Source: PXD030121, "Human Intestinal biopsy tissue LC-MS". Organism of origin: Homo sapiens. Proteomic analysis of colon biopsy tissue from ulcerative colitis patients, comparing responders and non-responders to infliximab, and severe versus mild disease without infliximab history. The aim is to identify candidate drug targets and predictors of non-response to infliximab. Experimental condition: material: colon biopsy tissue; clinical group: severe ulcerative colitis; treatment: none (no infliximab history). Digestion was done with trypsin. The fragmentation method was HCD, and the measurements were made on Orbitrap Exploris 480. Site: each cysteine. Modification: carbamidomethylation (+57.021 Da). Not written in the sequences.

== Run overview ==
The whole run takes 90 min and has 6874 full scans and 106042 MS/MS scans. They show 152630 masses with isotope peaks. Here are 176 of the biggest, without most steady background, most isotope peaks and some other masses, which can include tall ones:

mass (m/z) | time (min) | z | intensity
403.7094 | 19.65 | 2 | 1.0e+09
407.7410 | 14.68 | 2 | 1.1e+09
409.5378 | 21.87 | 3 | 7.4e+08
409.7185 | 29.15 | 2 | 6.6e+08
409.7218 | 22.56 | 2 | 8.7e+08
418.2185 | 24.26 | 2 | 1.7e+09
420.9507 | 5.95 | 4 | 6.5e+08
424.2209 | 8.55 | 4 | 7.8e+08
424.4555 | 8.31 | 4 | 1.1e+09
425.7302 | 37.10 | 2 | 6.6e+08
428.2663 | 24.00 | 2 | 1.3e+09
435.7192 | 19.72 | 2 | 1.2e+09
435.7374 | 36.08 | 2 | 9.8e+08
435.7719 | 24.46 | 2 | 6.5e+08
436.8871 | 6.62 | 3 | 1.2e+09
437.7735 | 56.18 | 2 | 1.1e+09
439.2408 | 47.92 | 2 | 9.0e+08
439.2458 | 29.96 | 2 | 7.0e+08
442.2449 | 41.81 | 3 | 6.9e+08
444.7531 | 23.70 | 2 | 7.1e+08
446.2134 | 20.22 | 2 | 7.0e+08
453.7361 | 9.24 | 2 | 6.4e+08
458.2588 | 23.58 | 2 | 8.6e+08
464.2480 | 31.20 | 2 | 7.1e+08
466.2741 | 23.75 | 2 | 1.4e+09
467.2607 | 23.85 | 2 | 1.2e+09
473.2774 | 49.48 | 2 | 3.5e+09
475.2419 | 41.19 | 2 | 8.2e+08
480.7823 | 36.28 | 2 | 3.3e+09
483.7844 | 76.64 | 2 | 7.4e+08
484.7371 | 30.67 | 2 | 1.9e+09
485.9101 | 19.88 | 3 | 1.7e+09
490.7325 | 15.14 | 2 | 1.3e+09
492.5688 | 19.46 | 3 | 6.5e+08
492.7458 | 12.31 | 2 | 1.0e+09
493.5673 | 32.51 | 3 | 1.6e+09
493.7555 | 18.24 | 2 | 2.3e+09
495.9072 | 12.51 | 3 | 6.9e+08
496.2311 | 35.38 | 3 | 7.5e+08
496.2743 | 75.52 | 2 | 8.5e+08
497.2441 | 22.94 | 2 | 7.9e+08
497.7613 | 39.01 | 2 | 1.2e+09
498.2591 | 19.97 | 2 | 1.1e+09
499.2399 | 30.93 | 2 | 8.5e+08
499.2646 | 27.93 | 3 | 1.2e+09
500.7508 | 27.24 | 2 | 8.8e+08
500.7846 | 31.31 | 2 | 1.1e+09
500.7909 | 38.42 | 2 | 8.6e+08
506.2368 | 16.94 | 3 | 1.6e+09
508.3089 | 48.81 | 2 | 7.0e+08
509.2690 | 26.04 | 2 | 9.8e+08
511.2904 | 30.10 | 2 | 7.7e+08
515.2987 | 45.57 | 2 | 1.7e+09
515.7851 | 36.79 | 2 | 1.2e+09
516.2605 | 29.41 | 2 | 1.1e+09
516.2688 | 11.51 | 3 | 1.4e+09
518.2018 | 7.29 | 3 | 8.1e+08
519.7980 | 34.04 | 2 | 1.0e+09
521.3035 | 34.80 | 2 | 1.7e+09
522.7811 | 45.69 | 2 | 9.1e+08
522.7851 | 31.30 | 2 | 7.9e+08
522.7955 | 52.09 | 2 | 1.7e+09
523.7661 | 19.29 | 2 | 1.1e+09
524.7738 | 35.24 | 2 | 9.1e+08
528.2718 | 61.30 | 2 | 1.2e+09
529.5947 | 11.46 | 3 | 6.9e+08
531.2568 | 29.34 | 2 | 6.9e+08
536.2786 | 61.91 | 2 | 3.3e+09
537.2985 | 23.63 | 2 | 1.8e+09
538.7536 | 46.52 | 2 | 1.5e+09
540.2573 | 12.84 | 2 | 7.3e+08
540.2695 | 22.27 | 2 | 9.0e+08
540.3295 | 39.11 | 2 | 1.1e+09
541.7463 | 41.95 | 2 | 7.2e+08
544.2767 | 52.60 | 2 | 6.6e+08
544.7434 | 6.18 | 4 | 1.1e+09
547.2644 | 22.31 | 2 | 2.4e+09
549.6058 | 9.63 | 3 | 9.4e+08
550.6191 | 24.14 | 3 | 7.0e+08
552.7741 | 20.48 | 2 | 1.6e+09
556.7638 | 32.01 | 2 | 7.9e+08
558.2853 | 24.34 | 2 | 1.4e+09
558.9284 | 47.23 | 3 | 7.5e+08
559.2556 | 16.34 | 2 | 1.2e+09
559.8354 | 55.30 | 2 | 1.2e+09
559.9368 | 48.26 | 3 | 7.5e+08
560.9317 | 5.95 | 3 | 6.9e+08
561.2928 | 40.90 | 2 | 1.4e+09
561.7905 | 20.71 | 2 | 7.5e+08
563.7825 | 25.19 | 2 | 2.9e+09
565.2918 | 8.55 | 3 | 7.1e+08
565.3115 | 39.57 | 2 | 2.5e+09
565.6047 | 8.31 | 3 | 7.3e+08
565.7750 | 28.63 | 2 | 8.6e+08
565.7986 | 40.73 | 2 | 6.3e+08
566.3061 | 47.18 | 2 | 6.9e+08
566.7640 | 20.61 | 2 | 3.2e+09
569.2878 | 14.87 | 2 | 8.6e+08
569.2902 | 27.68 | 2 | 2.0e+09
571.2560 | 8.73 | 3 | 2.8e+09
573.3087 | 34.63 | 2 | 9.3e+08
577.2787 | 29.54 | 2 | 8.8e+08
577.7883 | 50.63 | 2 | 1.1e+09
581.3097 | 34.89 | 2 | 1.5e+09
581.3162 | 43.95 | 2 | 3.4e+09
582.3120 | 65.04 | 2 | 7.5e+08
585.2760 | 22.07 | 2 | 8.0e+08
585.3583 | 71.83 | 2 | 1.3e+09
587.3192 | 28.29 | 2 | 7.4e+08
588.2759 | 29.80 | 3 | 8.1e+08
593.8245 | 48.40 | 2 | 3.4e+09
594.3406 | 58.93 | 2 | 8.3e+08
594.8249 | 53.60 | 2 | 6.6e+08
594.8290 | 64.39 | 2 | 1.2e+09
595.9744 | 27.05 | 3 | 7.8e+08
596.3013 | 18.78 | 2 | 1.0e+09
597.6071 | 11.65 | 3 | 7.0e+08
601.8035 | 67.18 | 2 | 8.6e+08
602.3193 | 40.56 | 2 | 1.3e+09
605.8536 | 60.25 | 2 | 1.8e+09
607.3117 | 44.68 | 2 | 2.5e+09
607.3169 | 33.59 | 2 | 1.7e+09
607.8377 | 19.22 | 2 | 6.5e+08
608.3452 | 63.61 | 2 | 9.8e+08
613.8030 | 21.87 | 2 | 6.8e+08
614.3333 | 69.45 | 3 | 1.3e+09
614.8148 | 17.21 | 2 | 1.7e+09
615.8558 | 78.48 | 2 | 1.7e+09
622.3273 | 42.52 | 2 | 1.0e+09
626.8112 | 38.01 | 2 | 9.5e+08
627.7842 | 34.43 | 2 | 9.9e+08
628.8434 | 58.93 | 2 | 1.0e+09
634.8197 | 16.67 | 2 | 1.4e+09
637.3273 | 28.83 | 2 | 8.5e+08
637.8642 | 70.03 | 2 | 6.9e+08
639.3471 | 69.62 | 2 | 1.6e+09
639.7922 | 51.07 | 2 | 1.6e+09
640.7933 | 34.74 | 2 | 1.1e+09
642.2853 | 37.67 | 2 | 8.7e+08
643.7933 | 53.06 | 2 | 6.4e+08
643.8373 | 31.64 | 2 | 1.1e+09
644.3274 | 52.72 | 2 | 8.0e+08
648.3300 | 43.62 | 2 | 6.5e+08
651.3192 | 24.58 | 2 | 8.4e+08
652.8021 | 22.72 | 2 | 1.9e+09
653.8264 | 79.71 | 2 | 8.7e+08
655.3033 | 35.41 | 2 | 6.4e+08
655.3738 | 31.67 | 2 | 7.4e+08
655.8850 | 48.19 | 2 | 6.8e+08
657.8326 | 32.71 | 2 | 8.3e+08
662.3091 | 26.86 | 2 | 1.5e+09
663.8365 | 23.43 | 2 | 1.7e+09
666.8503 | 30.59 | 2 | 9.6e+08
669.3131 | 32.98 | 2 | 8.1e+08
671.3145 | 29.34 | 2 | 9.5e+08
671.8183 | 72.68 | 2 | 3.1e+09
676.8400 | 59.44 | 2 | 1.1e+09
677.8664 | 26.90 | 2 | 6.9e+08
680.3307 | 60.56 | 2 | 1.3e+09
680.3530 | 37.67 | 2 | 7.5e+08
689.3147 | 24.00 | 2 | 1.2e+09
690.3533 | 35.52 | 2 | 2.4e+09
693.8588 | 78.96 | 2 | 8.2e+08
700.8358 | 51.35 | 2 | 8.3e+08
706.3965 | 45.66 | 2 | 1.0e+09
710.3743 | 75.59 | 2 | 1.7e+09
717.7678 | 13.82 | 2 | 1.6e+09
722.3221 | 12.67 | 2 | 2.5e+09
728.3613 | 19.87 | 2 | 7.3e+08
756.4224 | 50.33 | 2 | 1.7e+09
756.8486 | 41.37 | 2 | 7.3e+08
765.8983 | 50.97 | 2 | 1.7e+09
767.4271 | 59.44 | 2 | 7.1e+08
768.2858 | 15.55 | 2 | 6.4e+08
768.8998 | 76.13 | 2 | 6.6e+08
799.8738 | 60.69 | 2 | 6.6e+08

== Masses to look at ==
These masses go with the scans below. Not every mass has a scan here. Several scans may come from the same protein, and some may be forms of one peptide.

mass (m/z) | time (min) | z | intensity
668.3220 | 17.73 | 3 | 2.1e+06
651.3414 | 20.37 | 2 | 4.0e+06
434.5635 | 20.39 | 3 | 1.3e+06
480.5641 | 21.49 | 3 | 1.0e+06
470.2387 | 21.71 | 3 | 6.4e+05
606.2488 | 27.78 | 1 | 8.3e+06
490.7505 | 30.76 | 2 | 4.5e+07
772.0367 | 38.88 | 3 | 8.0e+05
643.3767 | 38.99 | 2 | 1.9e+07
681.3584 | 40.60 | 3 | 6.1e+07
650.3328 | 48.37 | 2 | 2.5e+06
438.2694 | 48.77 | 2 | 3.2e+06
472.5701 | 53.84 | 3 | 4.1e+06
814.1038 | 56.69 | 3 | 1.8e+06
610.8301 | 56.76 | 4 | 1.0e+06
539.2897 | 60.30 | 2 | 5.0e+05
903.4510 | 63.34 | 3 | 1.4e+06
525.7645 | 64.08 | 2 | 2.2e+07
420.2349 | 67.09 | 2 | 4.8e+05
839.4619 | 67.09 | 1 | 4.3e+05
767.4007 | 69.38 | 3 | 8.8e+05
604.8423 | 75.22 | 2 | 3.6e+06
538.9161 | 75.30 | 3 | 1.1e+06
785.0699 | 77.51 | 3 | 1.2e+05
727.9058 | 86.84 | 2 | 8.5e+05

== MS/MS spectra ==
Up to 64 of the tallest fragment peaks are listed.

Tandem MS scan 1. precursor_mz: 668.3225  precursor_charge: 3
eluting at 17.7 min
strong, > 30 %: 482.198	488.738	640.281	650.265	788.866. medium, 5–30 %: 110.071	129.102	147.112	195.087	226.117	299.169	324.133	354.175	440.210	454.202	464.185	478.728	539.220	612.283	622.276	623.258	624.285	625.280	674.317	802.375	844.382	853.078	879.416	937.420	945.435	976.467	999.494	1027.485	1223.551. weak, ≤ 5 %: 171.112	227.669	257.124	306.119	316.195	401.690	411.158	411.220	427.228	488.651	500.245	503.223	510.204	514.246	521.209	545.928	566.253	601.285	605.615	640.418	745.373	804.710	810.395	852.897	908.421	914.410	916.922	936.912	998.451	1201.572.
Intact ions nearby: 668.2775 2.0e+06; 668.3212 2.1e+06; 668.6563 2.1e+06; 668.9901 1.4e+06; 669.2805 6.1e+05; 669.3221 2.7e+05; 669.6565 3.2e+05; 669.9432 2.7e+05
Best hit: not identified

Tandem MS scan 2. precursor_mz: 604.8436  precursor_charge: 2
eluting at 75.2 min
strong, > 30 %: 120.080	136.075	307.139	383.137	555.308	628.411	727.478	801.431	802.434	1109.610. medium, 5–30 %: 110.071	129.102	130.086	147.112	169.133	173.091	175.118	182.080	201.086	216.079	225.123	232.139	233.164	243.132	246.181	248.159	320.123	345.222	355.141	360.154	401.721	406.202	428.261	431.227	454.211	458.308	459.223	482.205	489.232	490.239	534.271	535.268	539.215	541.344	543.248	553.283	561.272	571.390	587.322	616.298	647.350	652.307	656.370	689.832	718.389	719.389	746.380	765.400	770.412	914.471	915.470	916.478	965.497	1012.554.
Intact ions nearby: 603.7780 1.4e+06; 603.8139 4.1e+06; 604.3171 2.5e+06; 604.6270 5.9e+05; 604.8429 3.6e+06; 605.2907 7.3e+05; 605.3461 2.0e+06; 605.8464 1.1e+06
Best hit: VPD[-18.0106]GMVGLIIGR
Confidence: 85%
Other possibilities: none of these, probability 15%
Peak assignments: [(169.133, "a2"), (175.118, "y1"), (232.139, "y2"), (345.222, "y3"), (383.137, "internal PD[-18.0106]GM"), (454.211, "a5"), (458.308, "y4"), (482.205, "b5"), (555.308, "y11 2+"), (571.390, "y5"), (628.411, "y6"), (727.478, "y7"), (1012.554, "y10"), (1109.610, "y11")]

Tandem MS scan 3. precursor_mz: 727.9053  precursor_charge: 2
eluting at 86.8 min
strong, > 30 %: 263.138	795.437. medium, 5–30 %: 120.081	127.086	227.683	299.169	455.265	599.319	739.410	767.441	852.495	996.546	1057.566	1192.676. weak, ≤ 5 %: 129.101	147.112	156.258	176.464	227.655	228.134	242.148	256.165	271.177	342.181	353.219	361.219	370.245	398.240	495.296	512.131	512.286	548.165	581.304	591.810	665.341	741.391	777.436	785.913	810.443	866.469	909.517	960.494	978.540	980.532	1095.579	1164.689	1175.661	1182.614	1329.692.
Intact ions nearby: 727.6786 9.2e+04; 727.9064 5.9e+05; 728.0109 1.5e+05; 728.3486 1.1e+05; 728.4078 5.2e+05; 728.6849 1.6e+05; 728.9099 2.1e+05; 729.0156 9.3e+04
Best hit: VGVAAPPFLGSPVPF
Confidence: 99%
Peak assignments: [(120.081, "immonium F"), (129.101, "a2"), (228.134, "internal GVA"), (242.148, "internal VAA"), (256.165, "b3"), (263.138, "y2"), (299.169, "internal GVAA"), (342.181, "internal PPF"), (370.245, "a5"), (398.240, "b5"), (455.265, "internal PPFL"), (495.296, "b6"), (512.286, "internal PPFLG"), (599.319, "internal PPFLGS"), (739.410, "b8"), (852.495, "b9"), (909.517, "b10"), (978.540, "b11-H2O"), (996.546, "b11"), (1057.566, "y10"), (1192.676, "b13")]

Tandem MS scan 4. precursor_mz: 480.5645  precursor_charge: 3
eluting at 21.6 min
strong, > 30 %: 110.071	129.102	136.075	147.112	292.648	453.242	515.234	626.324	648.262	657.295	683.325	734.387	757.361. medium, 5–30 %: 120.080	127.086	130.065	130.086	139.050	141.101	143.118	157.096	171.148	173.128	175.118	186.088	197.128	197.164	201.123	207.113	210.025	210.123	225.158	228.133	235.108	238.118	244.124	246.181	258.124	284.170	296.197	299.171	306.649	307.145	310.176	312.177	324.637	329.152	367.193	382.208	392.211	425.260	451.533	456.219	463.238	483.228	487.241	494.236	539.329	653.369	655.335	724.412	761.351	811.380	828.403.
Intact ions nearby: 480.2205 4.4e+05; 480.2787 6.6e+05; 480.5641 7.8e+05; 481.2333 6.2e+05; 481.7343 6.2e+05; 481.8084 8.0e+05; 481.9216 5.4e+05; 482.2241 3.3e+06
Best hit: RDGWPAMGIHGDK
Confidence: 99%
Peak assignments: [(110.071, "immonium H"), (129.102, "y1-H2O"), (130.086, "y1-NH3"), (147.112, "y1"), (258.124, "b4 2+"), (306.649, "b5 2+"), (329.152, "b3"), (456.219, "y4"), (463.238, "y9 2+"), (487.241, "a4"), (515.234, "b4"), (626.324, "y6"), (683.325, "b6"), (757.361, "y7"), (811.380, "y8-NH3"), (828.403, "y8")]

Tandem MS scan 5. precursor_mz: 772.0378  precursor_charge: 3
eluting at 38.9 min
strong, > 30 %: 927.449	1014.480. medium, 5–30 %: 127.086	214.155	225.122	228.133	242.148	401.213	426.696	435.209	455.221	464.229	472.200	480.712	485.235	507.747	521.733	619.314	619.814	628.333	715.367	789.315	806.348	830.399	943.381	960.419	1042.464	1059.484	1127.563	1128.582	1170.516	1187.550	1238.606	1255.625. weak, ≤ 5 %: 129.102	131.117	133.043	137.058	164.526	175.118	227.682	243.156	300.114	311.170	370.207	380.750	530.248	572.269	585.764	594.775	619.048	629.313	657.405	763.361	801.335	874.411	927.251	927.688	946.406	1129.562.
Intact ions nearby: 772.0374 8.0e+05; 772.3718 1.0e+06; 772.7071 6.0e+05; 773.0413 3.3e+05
Best hit: IQQDSGCK[+43.0058]VQISPDSGGLPER
Confidence: 90%
Peak assignments: [(133.043, "immonium C(cam)"), (175.118, "y1"), (214.155, "a2"), (225.122, "b2-NH3"), (228.133, "internal VQ"), (242.148, "b2"), (370.207, "b3"), (401.213, "y3"), (455.221, "y9-H2O 2+"), (464.229, "y9 2+"), (472.200, "b8-NH3 2+"), (480.712, "b8 2+"), (485.235, "b4"), (507.747, "y10 2+"), (521.733, "b9-NH3 2+"), (530.248, "b9 2+"), (572.269, "b5"), (585.764, "b10-NH3 2+"), (619.314, "y12-H2O 2+"), (619.814, "y12-H2O 2+ isotope"), (628.333, "y6"), (715.367, "y7"), (789.315, "b7"), (830.399, "y8"), (927.449, "y9"), (943.381, "b8-NH3"), (960.419, "b8"), (1014.480, "y10"), (1042.464, "b9-NH3"), (1059.484, "b9"), (1127.563, "y11"), (1170.516, "b10-NH3"), (1187.550, "b10"), (1238.606, "y12-NH3"), (1255.625, "y12")]

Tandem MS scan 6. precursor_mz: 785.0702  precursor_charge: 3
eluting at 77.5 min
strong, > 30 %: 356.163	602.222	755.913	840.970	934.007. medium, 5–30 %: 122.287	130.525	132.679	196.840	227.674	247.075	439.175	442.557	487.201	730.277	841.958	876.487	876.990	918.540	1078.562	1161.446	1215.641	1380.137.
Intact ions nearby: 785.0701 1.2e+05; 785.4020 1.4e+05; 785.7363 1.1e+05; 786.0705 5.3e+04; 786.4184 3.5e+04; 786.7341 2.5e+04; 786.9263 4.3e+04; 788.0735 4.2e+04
Best hit: [-17.0265]-QMLMDAGLPVVHCPSHIIPVR
Confidence: 90%
Peak assignments: [(247.075, "internal MD"), (356.163, "b3"), (487.201, "b4"), (602.222, "b5"), (730.277, "b7"), (755.913, "y13 2+"), (840.970, "y15 2+"), (876.487, "y16 2+"), (876.990, "y16 2+ isotope"), (918.540, "y8"), (934.007, "y17 2+"), (1078.562, "y9"), (1215.641, "y10")]

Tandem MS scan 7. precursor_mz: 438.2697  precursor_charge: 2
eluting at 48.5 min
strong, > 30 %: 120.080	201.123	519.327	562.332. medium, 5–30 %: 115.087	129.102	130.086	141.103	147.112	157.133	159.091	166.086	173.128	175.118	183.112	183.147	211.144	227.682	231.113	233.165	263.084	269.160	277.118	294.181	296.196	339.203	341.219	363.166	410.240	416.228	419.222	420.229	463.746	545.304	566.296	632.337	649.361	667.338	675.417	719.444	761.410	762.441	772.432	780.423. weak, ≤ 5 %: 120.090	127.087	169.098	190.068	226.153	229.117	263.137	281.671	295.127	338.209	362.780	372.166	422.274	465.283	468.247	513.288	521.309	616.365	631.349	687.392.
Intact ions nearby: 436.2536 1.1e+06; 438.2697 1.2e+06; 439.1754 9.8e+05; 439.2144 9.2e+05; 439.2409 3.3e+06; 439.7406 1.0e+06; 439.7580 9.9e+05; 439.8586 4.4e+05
Best hit: LSIPK[+43.0058]FK
Confidence: 90%
Peak assignments: [(120.080, "immonium F"), (129.102, "y1-H2O"), (130.086, "y1-NH3"), (147.112, "y1"), (173.128, "a2"), (183.112, "b2-H2O"), (183.147, "internal IP-CO"), (201.123, "b2"), (211.144, "internal IP"), (269.160, "internal PK[+43.0058]"), (281.671, "y4 2+"), (294.181, "y2"), (296.196, "b3-H2O"), (338.209, "y5 2+"), (416.228, "internal PK[+43.0058]F"), (465.283, "y3"), (545.304, "y4-NH3"), (562.332, "y4"), (675.417, "y5"), (762.441, "y6")]

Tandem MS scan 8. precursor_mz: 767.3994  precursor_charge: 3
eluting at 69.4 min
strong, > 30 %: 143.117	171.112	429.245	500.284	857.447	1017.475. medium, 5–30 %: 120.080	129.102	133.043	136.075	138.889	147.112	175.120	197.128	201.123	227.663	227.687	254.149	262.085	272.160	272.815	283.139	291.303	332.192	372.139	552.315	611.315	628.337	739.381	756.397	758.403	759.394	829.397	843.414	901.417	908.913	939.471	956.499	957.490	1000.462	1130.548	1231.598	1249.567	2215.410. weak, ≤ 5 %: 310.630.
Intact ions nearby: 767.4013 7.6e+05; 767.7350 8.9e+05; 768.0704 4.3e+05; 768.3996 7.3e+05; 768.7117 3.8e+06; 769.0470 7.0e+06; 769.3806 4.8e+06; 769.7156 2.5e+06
Best hit: AVTESINQLITLCTQQAPGQK
Confidence: 99%
Peak assignments: [(129.102, "y1-H2O"), (133.043, "immonium C(cam)"), (143.117, "a2"), (147.112, "y1"), (171.112, "b2"), (201.123, "internal VT"), (254.149, "b3-H2O"), (262.085, "internal CT"), (272.160, "b3"), (283.139, "internal PGQ"), (332.192, "y3"), (429.245, "y4"), (500.284, "y5"), (611.315, "y6-NH3"), (628.337, "y6"), (739.381, "y7-NH3"), (756.397, "y7"), (843.414, "b8"), (857.447, "y8"), (939.471, "b9-NH3"), (956.499, "b9"), (1000.462, "y9-NH3"), (1017.475, "y9"), (1130.548, "y10"), (1231.598, "y11")]

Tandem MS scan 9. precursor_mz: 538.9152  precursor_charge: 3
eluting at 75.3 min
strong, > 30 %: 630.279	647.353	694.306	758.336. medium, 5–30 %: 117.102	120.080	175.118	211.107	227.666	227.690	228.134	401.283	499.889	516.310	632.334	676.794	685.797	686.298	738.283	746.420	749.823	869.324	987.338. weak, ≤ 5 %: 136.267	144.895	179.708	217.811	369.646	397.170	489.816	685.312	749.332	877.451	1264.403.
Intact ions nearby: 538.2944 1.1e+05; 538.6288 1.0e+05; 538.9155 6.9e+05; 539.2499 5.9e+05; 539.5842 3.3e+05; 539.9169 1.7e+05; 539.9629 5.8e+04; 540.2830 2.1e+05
Best hit: VQQACEMVMDILR + a sodium ion in place of a proton (+21.982 Da) (site open)
Confidence: 90%
Peak assignments: [(175.118, "y1"), (211.107, "b2-NH3"), (228.134, "b2"), (401.283, "y3"), (516.310, "y4"), (630.279, "y10 2+"), (647.353, "y5"), (685.797, "y11-NH3 2+"), (686.298, "y11-NH3 2+ isotope"), (694.306, "y11 2+"), (738.283, "b6"), (746.420, "y6"), (749.332, "y12-H2O 2+"), (749.823, "y12-NH3 2+"), (758.336, "y12 2+"), (869.324, "b7"), (877.451, "y7")]

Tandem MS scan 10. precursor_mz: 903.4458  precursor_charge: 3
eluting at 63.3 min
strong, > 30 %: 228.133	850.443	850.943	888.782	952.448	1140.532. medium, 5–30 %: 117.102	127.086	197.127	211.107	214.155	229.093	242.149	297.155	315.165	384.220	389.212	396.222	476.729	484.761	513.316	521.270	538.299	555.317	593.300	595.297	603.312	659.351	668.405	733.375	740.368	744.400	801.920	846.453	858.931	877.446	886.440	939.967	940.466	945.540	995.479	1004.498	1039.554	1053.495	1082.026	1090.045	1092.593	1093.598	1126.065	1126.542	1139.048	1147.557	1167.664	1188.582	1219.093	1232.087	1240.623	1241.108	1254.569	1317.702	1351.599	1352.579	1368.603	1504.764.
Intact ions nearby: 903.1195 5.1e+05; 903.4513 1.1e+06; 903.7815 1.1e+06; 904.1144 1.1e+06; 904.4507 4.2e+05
Best hit: QIAAK[+43.0058]IGGDAATTVNNSTPDFGFGGQK
Confidence: 90%
Peak assignments: [(214.155, "a2"), (228.133, "internal IGG"), (242.149, "b2"), (297.155, "y6 2+"), (315.165, "y3-NH3"), (384.220, "b4"), (389.212, "y4"), (476.729, "y9 2+"), (484.761, "b10 2+"), (538.299, "b5-NH3"), (555.317, "b5"), (593.300, "y6"), (668.405, "b6"), (740.368, "y7"), (952.448, "y9"), (1039.554, "b11"), (1053.495, "y10"), (1140.532, "y11"), (1254.569, "y12"), (1351.599, "y13-NH3"), (1368.603, "y13")]

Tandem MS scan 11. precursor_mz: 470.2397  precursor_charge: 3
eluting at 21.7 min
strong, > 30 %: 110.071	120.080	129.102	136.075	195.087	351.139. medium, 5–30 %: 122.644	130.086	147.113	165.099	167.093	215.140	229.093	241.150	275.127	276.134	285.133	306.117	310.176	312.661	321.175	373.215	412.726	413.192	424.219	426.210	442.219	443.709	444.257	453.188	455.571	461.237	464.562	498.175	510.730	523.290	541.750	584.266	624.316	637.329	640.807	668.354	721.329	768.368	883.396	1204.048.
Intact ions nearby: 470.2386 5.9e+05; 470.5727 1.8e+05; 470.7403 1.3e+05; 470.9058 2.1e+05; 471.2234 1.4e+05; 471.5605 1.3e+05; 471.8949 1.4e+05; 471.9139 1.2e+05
Best hit: KLFHDMNVNYK
Confidence: 99%
Peak assignments: [(110.071, "immonium H"), (120.080, "immonium F"), (129.102, "y1-H2O"), (130.086, "y1-NH3"), (136.075, "immonium Y"), (147.113, "y1"), (285.133, "internal FH"), (310.176, "y2"), (312.661, "b5-NH3 2+"), (321.175, "b5 2+"), (424.219, "y3"), (464.562, "parent-NH3 3+"), (498.175, "internal HDMN"), (510.730, "y8 2+"), (523.290, "y4"), (584.266, "y9 2+"), (624.316, "b5-NH3"), (637.329, "y5"), (640.807, "y10 2+"), (768.368, "y6"), (883.396, "y7")]

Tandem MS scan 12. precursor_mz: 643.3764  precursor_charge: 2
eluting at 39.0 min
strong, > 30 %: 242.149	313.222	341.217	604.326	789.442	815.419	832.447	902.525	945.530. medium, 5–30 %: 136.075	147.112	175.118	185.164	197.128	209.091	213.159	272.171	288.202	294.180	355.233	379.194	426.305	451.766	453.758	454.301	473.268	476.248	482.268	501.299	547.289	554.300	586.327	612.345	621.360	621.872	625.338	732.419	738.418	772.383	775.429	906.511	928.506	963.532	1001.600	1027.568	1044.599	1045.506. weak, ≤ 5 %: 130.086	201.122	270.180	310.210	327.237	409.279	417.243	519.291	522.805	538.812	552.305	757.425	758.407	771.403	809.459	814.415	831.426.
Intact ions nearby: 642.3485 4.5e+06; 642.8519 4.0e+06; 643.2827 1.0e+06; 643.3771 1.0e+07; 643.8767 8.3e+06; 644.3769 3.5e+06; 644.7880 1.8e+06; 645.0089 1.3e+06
Best hit: AGLVIGK[+43.0058]GGETIK
Confidence: 90%
Peak assignments: [(130.086, "y1-NH3"), (147.112, "y1"), (185.164, "internal LV-CO"), (213.159, "internal LV"), (242.149, "b3"), (270.180, "internal GLV"), (313.222, "a4"), (341.217, "b4"), (426.305, "a5"), (454.301, "b5"), (473.268, "y9 2+"), (522.805, "y10 2+"), (604.326, "y6"), (758.407, "y7-NH3"), (775.429, "y7"), (815.419, "y8-NH3"), (832.447, "y8"), (928.506, "y9-NH3"), (945.530, "y9"), (1027.568, "y10-NH3"), (1044.599, "y10")]

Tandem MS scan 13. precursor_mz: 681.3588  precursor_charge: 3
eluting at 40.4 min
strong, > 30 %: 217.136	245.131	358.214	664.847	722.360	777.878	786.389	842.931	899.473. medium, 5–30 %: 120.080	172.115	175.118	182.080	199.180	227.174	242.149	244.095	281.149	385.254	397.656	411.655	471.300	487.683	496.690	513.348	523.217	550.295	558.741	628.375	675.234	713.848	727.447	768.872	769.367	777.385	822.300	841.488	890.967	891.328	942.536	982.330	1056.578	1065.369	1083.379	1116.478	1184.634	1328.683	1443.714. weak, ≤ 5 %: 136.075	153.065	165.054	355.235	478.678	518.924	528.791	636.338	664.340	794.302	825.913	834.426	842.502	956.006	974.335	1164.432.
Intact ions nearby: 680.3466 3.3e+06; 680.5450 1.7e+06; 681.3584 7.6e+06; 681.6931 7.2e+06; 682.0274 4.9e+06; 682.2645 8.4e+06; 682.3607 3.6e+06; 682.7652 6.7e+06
Best hit: MILIQDGSQNTNVDKPLR
Confidence: 99%
Peak assignments: [(175.118, "y1"), (199.180, "internal IL-CO"), (217.136, "a2"), (227.174, "internal IL"), (242.149, "internal IQ"), (245.131, "b2"), (355.235, "internal LIQ"), (358.214, "b3"), (385.254, "y3"), (471.300, "b4"), (513.348, "y4"), (528.791, "y9 2+"), (628.375, "y5"), (636.338, "y11 2+"), (664.847, "y12 2+"), (713.848, "y13-NH3 2+"), (722.360, "y13 2+"), (727.447, "y6"), (777.385, "y14-H2O 2+"), (777.878, "y14-NH3 2+"), (786.389, "y14 2+"), (841.488, "y7"), (842.931, "y15 2+"), (890.967, "y16-NH3 2+"), (899.473, "y16 2+"), (942.536, "y8"), (956.006, "y17 2+"), (1056.578, "y9"), (1184.634, "y10"), (1328.683, "y12"), (1443.714, "y13")]

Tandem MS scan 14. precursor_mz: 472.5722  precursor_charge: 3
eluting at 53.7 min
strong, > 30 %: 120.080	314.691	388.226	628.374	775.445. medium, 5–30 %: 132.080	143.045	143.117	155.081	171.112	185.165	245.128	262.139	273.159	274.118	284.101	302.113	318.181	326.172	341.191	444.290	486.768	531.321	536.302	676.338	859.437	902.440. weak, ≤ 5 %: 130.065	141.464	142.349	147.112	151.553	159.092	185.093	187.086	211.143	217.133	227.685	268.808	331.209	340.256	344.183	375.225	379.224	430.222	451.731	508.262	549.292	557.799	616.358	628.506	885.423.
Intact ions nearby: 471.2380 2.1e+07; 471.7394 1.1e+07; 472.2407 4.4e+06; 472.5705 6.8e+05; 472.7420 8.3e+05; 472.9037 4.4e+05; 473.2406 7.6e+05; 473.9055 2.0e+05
Best hit: DWVLNEFK[+43.0058]HGK
Confidence: 40%
Other possibilities: none of these, probability 60%
Peak assignments: [(120.080, "immonium F"), (147.112, "y1"), (159.092, "immonium W"), (274.118, "a2"), (284.101, "b2-H2O"), (302.113, "b2"), (341.191, "y3"), (451.731, "y7 2+"), (508.262, "y8 2+"), (549.292, "y9-NH3 2+"), (557.799, "y9 2+"), (885.423, "y7-NH3"), (902.440, "y7")]

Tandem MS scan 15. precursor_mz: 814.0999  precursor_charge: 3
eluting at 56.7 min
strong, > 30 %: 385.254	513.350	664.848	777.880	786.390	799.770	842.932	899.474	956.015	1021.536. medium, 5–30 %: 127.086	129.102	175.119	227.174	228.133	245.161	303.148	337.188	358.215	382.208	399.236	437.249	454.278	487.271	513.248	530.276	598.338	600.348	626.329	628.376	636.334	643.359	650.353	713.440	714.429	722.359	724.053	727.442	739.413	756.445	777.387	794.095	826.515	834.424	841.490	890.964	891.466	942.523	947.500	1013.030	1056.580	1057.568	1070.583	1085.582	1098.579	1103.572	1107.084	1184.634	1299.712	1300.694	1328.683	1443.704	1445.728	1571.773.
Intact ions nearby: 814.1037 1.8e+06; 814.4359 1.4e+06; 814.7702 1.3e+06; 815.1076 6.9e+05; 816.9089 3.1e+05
Compared with scan 13, the neutral mass is about 398.22 Da heavier. Recurring here: that scan's y12, y12 2+, y13, y13 2+, y14 2+, y15 2+, y16 2+ and y17 2+. Moved by the same mass: scan 13's b2 to 643.359 (b6 here), b3 to 756.445 (b7 here).
Best hit: AGVK[+43.0058]MILIQDGSQNTNVDKPLR
Confidence: 90%
Peak assignments: [(175.119, "y1"), (227.174, "internal IL"), (228.133, "b3"), (303.148, "internal K[+43.0058]M"), (358.215, "internal MIL"), (382.208, "b4-NH3"), (385.254, "y3"), (399.236, "b4"), (513.248, "b5-NH3"), (513.350, "y4"), (530.276, "b5"), (626.329, "b6-NH3"), (628.376, "y5"), (636.334, "y11 2+"), (643.359, "b6"), (664.848, "y12 2+"), (722.359, "y13 2+"), (727.442, "y6"), (739.413, "b7-NH3"), (756.445, "b7"), (777.387, "y14-H2O 2+"), (777.880, "y14-NH3 2+"), (786.390, "y14 2+"), (834.424, "y15-NH3 2+"), (841.490, "y7"), (842.932, "y15 2+"), (890.964, "y16-NH3 2+"), (891.466, "y16-NH3 2+ isotope"), (899.474, "y16 2+"), (942.523, "y8"), (947.500, "y17-NH3 2+"), (956.015, "y17 2+"), (1013.030, "y18-NH3 2+"), (1021.536, "y18 2+"), (1056.580, "y9"), (1098.579, "y19-NH3 2+"), (1107.084, "y19 2+"), (1184.634, "y10"), (1328.683, "y12"), (1443.704, "y13"), (1571.773, "y14")]

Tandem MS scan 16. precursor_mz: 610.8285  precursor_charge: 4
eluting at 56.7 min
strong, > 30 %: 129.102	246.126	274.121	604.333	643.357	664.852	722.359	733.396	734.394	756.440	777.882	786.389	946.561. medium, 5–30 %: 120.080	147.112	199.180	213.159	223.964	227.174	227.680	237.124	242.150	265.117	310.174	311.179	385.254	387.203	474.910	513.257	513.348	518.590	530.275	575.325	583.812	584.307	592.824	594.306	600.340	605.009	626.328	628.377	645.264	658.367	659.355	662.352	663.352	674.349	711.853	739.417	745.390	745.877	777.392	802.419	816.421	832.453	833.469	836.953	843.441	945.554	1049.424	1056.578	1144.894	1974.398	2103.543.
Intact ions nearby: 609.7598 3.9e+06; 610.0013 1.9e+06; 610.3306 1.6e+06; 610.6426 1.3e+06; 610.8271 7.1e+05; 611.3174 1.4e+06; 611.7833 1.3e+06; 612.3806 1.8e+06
Same neutral mass as scan 15, at another charge and at about the same time. The peaks in common include that scan's b7, y3, y4, y5, y9, y12 2+, y13 2+ and y14 2+.
Best hit: AGVK[+43.0058]MILIQDGSQNTNVDKPLR
Confidence: 60%
Other possibilities: [+43.0058]-AGVKMILIQDGSQNTNVDKPLR, probability 20%; none of these, probability 20%
Same sequence; the site is what is uncertain.
Peak assignments for the first candidate: [(385.254, "y3"), (513.348, "y4"), (530.275, "b5"), (583.812, "y10-H2O 2+"), (584.307, "y10-NH3 2+"), (592.824, "y10 2+"), (626.328, "b6-NH3"), (628.377, "y5"), (643.357, "b6"), (664.852, "y12 2+"), (722.359, "y13 2+"), (739.417, "b7-NH3"), (756.440, "b7"), (777.392, "y14-H2O 2+"), (777.882, "y14-NH3 2+"), (786.389, "y14 2+"), (1056.578, "y9")]

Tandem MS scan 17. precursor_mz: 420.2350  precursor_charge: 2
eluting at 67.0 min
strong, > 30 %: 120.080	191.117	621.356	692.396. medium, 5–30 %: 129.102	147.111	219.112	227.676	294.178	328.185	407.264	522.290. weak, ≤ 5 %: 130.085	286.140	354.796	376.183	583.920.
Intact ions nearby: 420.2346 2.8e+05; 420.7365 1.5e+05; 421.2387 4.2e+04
Best hit: FAVDLFK
Confidence: 99%
Peak assignments: [(120.080, "immonium F"), (129.102, "y1-H2O"), (130.085, "y1-NH3"), (147.111, "y1"), (191.117, "a2"), (219.112, "b2"), (286.140, "internal AVD"), (294.178, "y2"), (328.185, "internal VDL"), (376.183, "internal DLF"), (407.264, "y3"), (522.290, "y4"), (621.356, "y5"), (692.396, "y6")]

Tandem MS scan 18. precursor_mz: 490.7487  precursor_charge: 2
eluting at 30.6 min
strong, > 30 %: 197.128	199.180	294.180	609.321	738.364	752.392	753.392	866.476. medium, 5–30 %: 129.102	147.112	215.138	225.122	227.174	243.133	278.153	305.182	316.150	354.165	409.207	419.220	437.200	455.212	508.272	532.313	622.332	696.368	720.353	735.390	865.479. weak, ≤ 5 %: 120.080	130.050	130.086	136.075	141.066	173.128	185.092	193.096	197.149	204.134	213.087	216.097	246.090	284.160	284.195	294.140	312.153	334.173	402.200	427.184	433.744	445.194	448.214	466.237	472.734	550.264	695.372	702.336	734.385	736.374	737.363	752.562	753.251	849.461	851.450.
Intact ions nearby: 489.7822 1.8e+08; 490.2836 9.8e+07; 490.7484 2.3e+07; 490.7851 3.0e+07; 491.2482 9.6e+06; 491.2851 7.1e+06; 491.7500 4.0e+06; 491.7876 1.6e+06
Best hit: ELETVDFK
Confidence: 99%
Peak assignments: [(120.080, "immonium F"), (129.102, "y1-H2O"), (130.086, "y1-NH3"), (147.112, "y1"), (215.138, "a2"), (225.122, "b2-H2O"), (243.133, "b2"), (294.180, "y2"), (316.150, "internal TVD"), (354.165, "b3-H2O"), (409.207, "y3"), (455.212, "b4-H2O"), (508.272, "y4"), (609.321, "y5"), (720.353, "y6-H2O"), (738.364, "y6"), (851.450, "y7")]
Probable second peptide in the scan: ILGYINTGK, charge 2, m/z 489.78; its peaks: y2 204.134, b2 227.174, b3 284.195, y3 305.182, y4 419.220, y6 695.372, y7 752.392, y8 865.479

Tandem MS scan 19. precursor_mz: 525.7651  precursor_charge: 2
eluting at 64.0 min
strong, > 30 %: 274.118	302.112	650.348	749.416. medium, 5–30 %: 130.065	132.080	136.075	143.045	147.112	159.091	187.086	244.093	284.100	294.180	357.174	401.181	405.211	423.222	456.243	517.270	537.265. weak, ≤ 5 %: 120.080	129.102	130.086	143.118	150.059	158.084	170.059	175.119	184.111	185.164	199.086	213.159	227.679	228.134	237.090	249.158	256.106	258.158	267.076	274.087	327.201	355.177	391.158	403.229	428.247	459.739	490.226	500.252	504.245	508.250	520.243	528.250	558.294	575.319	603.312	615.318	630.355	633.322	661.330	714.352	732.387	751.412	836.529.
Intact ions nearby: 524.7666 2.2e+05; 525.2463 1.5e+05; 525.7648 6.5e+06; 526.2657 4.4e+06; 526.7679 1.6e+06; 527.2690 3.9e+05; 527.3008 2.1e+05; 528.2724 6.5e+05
Best hit: DWVLNEFK
Confidence: 99%
Peak assignments: [(120.080, "immonium F"), (129.102, "y1-H2O"), (130.086, "y1-NH3"), (147.112, "y1"), (159.091, "immonium W"), (185.164, "internal VL-CO"), (213.159, "internal VL"), (228.134, "internal LN"), (244.093, "internal NE"), (274.118, "a2"), (284.100, "b2-H2O"), (294.180, "y2"), (302.112, "b2"), (327.201, "internal VLN"), (357.174, "internal LNE"), (391.158, "internal NEF"), (401.181, "b3"), (405.211, "y3-H2O"), (423.222, "y3"), (456.243, "internal VLNE"), (459.739, "y7-NH3 2+"), (504.245, "internal LNEF"), (520.243, "y4-NH3"), (537.265, "y4"), (633.322, "y5-NH3"), (650.348, "y5"), (732.387, "y6-NH3"), (749.416, "y6")]

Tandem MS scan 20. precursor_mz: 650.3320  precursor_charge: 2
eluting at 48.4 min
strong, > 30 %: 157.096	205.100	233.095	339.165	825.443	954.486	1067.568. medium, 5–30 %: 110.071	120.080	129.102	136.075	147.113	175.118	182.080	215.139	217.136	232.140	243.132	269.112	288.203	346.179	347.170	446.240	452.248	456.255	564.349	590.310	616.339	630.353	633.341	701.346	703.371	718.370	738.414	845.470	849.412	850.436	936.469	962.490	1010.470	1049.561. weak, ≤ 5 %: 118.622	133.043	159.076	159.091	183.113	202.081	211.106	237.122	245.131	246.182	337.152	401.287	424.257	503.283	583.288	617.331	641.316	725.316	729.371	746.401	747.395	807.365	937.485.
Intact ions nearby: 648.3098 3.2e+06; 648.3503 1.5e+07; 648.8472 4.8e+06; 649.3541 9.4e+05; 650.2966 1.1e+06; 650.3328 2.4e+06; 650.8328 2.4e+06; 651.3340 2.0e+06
Best hit: TMLESSSYLIR
Confidence: 99%
Peak assignments: [(136.075, "immonium Y"), (175.118, "y1"), (205.100, "a2"), (215.139, "internal LE-CO"), (217.136, "internal ML-CO"), (233.095, "b2"), (243.132, "internal LE"), (245.131, "internal ML"), (288.203, "y2"), (346.179, "b3"), (401.287, "y3"), (564.349, "y4"), (738.414, "y6"), (825.443, "y7"), (936.469, "y8-H2O"), (954.486, "y8"), (1049.561, "y9-H2O"), (1067.568, "y9")]

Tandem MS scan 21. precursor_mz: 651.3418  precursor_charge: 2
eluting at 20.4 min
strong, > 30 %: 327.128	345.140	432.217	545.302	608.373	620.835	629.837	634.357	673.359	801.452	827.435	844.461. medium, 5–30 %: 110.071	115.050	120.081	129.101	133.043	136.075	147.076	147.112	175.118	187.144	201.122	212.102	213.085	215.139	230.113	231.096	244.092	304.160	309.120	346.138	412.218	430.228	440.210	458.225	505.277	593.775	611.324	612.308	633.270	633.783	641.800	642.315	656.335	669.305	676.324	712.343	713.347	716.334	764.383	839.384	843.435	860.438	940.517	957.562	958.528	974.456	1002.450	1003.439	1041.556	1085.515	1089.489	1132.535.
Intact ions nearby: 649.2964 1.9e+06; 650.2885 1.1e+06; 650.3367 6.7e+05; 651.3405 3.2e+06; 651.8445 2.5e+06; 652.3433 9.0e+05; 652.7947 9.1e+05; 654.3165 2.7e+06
Best hit: GGETIK[+43.0058]QLQER
Confidence: 90%
Peak assignments: [(115.050, "b2"), (175.118, "y1"), (187.144, "internal TI-CO"), (213.085, "internal ET-H2O"), (215.139, "internal TI"), (231.096, "internal ET"), (244.092, "b3"), (304.160, "y2"), (327.128, "b4-H2O"), (345.140, "b4"), (430.228, "a5"), (432.217, "y3"), (440.210, "b5-H2O"), (458.225, "b5"), (545.302, "y4"), (656.335, "y5-NH3"), (673.359, "y5"), (827.435, "y6-NH3"), (844.461, "y6"), (940.517, "y7-NH3"), (1041.556, "y8-NH3")]

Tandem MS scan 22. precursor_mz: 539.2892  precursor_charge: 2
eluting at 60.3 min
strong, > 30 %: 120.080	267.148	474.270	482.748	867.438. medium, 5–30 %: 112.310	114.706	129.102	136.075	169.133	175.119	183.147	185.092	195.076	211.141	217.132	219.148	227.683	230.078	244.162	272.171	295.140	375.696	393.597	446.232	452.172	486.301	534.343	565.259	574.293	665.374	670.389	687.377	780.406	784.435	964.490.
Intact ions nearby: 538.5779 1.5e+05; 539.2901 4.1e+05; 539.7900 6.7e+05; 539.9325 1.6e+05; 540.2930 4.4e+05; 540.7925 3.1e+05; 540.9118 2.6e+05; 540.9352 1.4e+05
Best hit: IPSDMVFLR
Confidence: 99%
Peak assignments: [(120.080, "immonium F"), (175.119, "y1"), (183.147, "a2"), (185.092, "internal PS"), (211.141, "b2"), (482.748, "y8 2+"), (534.343, "y4"), (665.374, "y5"), (780.406, "y6"), (867.438, "y7"), (964.490, "y8")]

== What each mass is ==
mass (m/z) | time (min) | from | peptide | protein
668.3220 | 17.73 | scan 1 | unassigned | -
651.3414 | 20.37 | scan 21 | GGETIK[+43.0058]QLQER | KHSRP (or a close relative)
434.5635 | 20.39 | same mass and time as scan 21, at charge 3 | GGETIK[+43.0058]QLQER | KHSRP (or a close relative)
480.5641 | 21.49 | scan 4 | RDGWPAMGIHGDK | DDX5
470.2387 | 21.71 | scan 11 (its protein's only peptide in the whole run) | KLFHDMNVNYK | GLRX2 (rests on one peptide)
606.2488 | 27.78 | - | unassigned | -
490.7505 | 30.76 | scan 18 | ELETVDFK | SERPINB5
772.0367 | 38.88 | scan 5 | IQQDSGCK[+43.0058]VQISPDSGGLPER | KHSRP
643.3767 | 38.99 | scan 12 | AGLVIGK[+43.0058]GGETIK | KHSRP (or a close relative)
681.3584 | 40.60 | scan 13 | MILIQDGSQNTNVDKPLR | KHSRP
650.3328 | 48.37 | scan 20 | TMLESSSYLIR | TLN2
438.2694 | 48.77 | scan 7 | LSIPK[+43.0058]FK | SERPINB5
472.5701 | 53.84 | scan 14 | DWVLNEFK[+43.0058]HGK (only a guess) | DDX5, if the peptide is right
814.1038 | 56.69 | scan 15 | AGVK[+43.0058]MILIQDGSQNTNVDKPLR | KHSRP
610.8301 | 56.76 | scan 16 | AGVK[+43.0058]MILIQDGSQNTNVDKPLR (site uncertain) | KHSRP
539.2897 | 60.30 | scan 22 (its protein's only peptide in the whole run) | IPSDMVFLR | ATP9B (rests on one peptide)
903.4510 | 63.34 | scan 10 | QIAAK[+43.0058]IGGDAATTVNNSTPDFGFGGQK | KHSRP
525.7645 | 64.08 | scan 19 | DWVLNEFK | DDX5
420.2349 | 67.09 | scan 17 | FAVDLFK | SERPINB5
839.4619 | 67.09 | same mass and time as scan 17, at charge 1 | FAVDLFK | SERPINB5
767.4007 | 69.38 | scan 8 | AVTESINQLITLCTQQAPGQK | TLN2
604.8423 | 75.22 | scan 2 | VPD[-18.0106]GMVGLIIGR | KHSRP
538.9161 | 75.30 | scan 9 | VQQACEMVMDILR with a sodium ion in place of a proton (+21.982 Da); the site is not settled | KHSRP
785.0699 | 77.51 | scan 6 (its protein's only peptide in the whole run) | [-17.0265]-QMLMDAGLPVVHCPSHIIPVR | ALAS1 (rests on one peptide)
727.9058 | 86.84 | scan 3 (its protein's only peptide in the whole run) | VGVAAPPFLGSPVPF | PYGO2 (rests on one peptide)

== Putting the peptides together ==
- Scans 2, 5, 9, 10, 12, 13, 15, 16 and 21: 8 peptides of Far upstream element-binding protein 2 (KHSRP, Q92945). These scans cover residues 83-109, 151-162, 170-190, 245-284 and 292-304 of its 711 residues. 2 of the peptides could also come from a close relative.
- Scans 4 and 19: 2 peptides of Probable ATP-dependent RNA helicase DDX5 (DDX5, P17844). These scans cover residues 363-375 and 381-388 of its 614 residues. Scan 14 may belong here too.
- Scans 7, 17 and 18: 3 peptides of Serpin B5 (SERPINB5, P36952). These scans cover residues 11-17, 115-122 and 271-277 of its 375 residues.
- Scans 8 and 20: 2 peptides of Talin-2 (TLN2, Q9Y4G6). These scans cover residues 1343-1363 and 1607-1617 of its 2542 residues.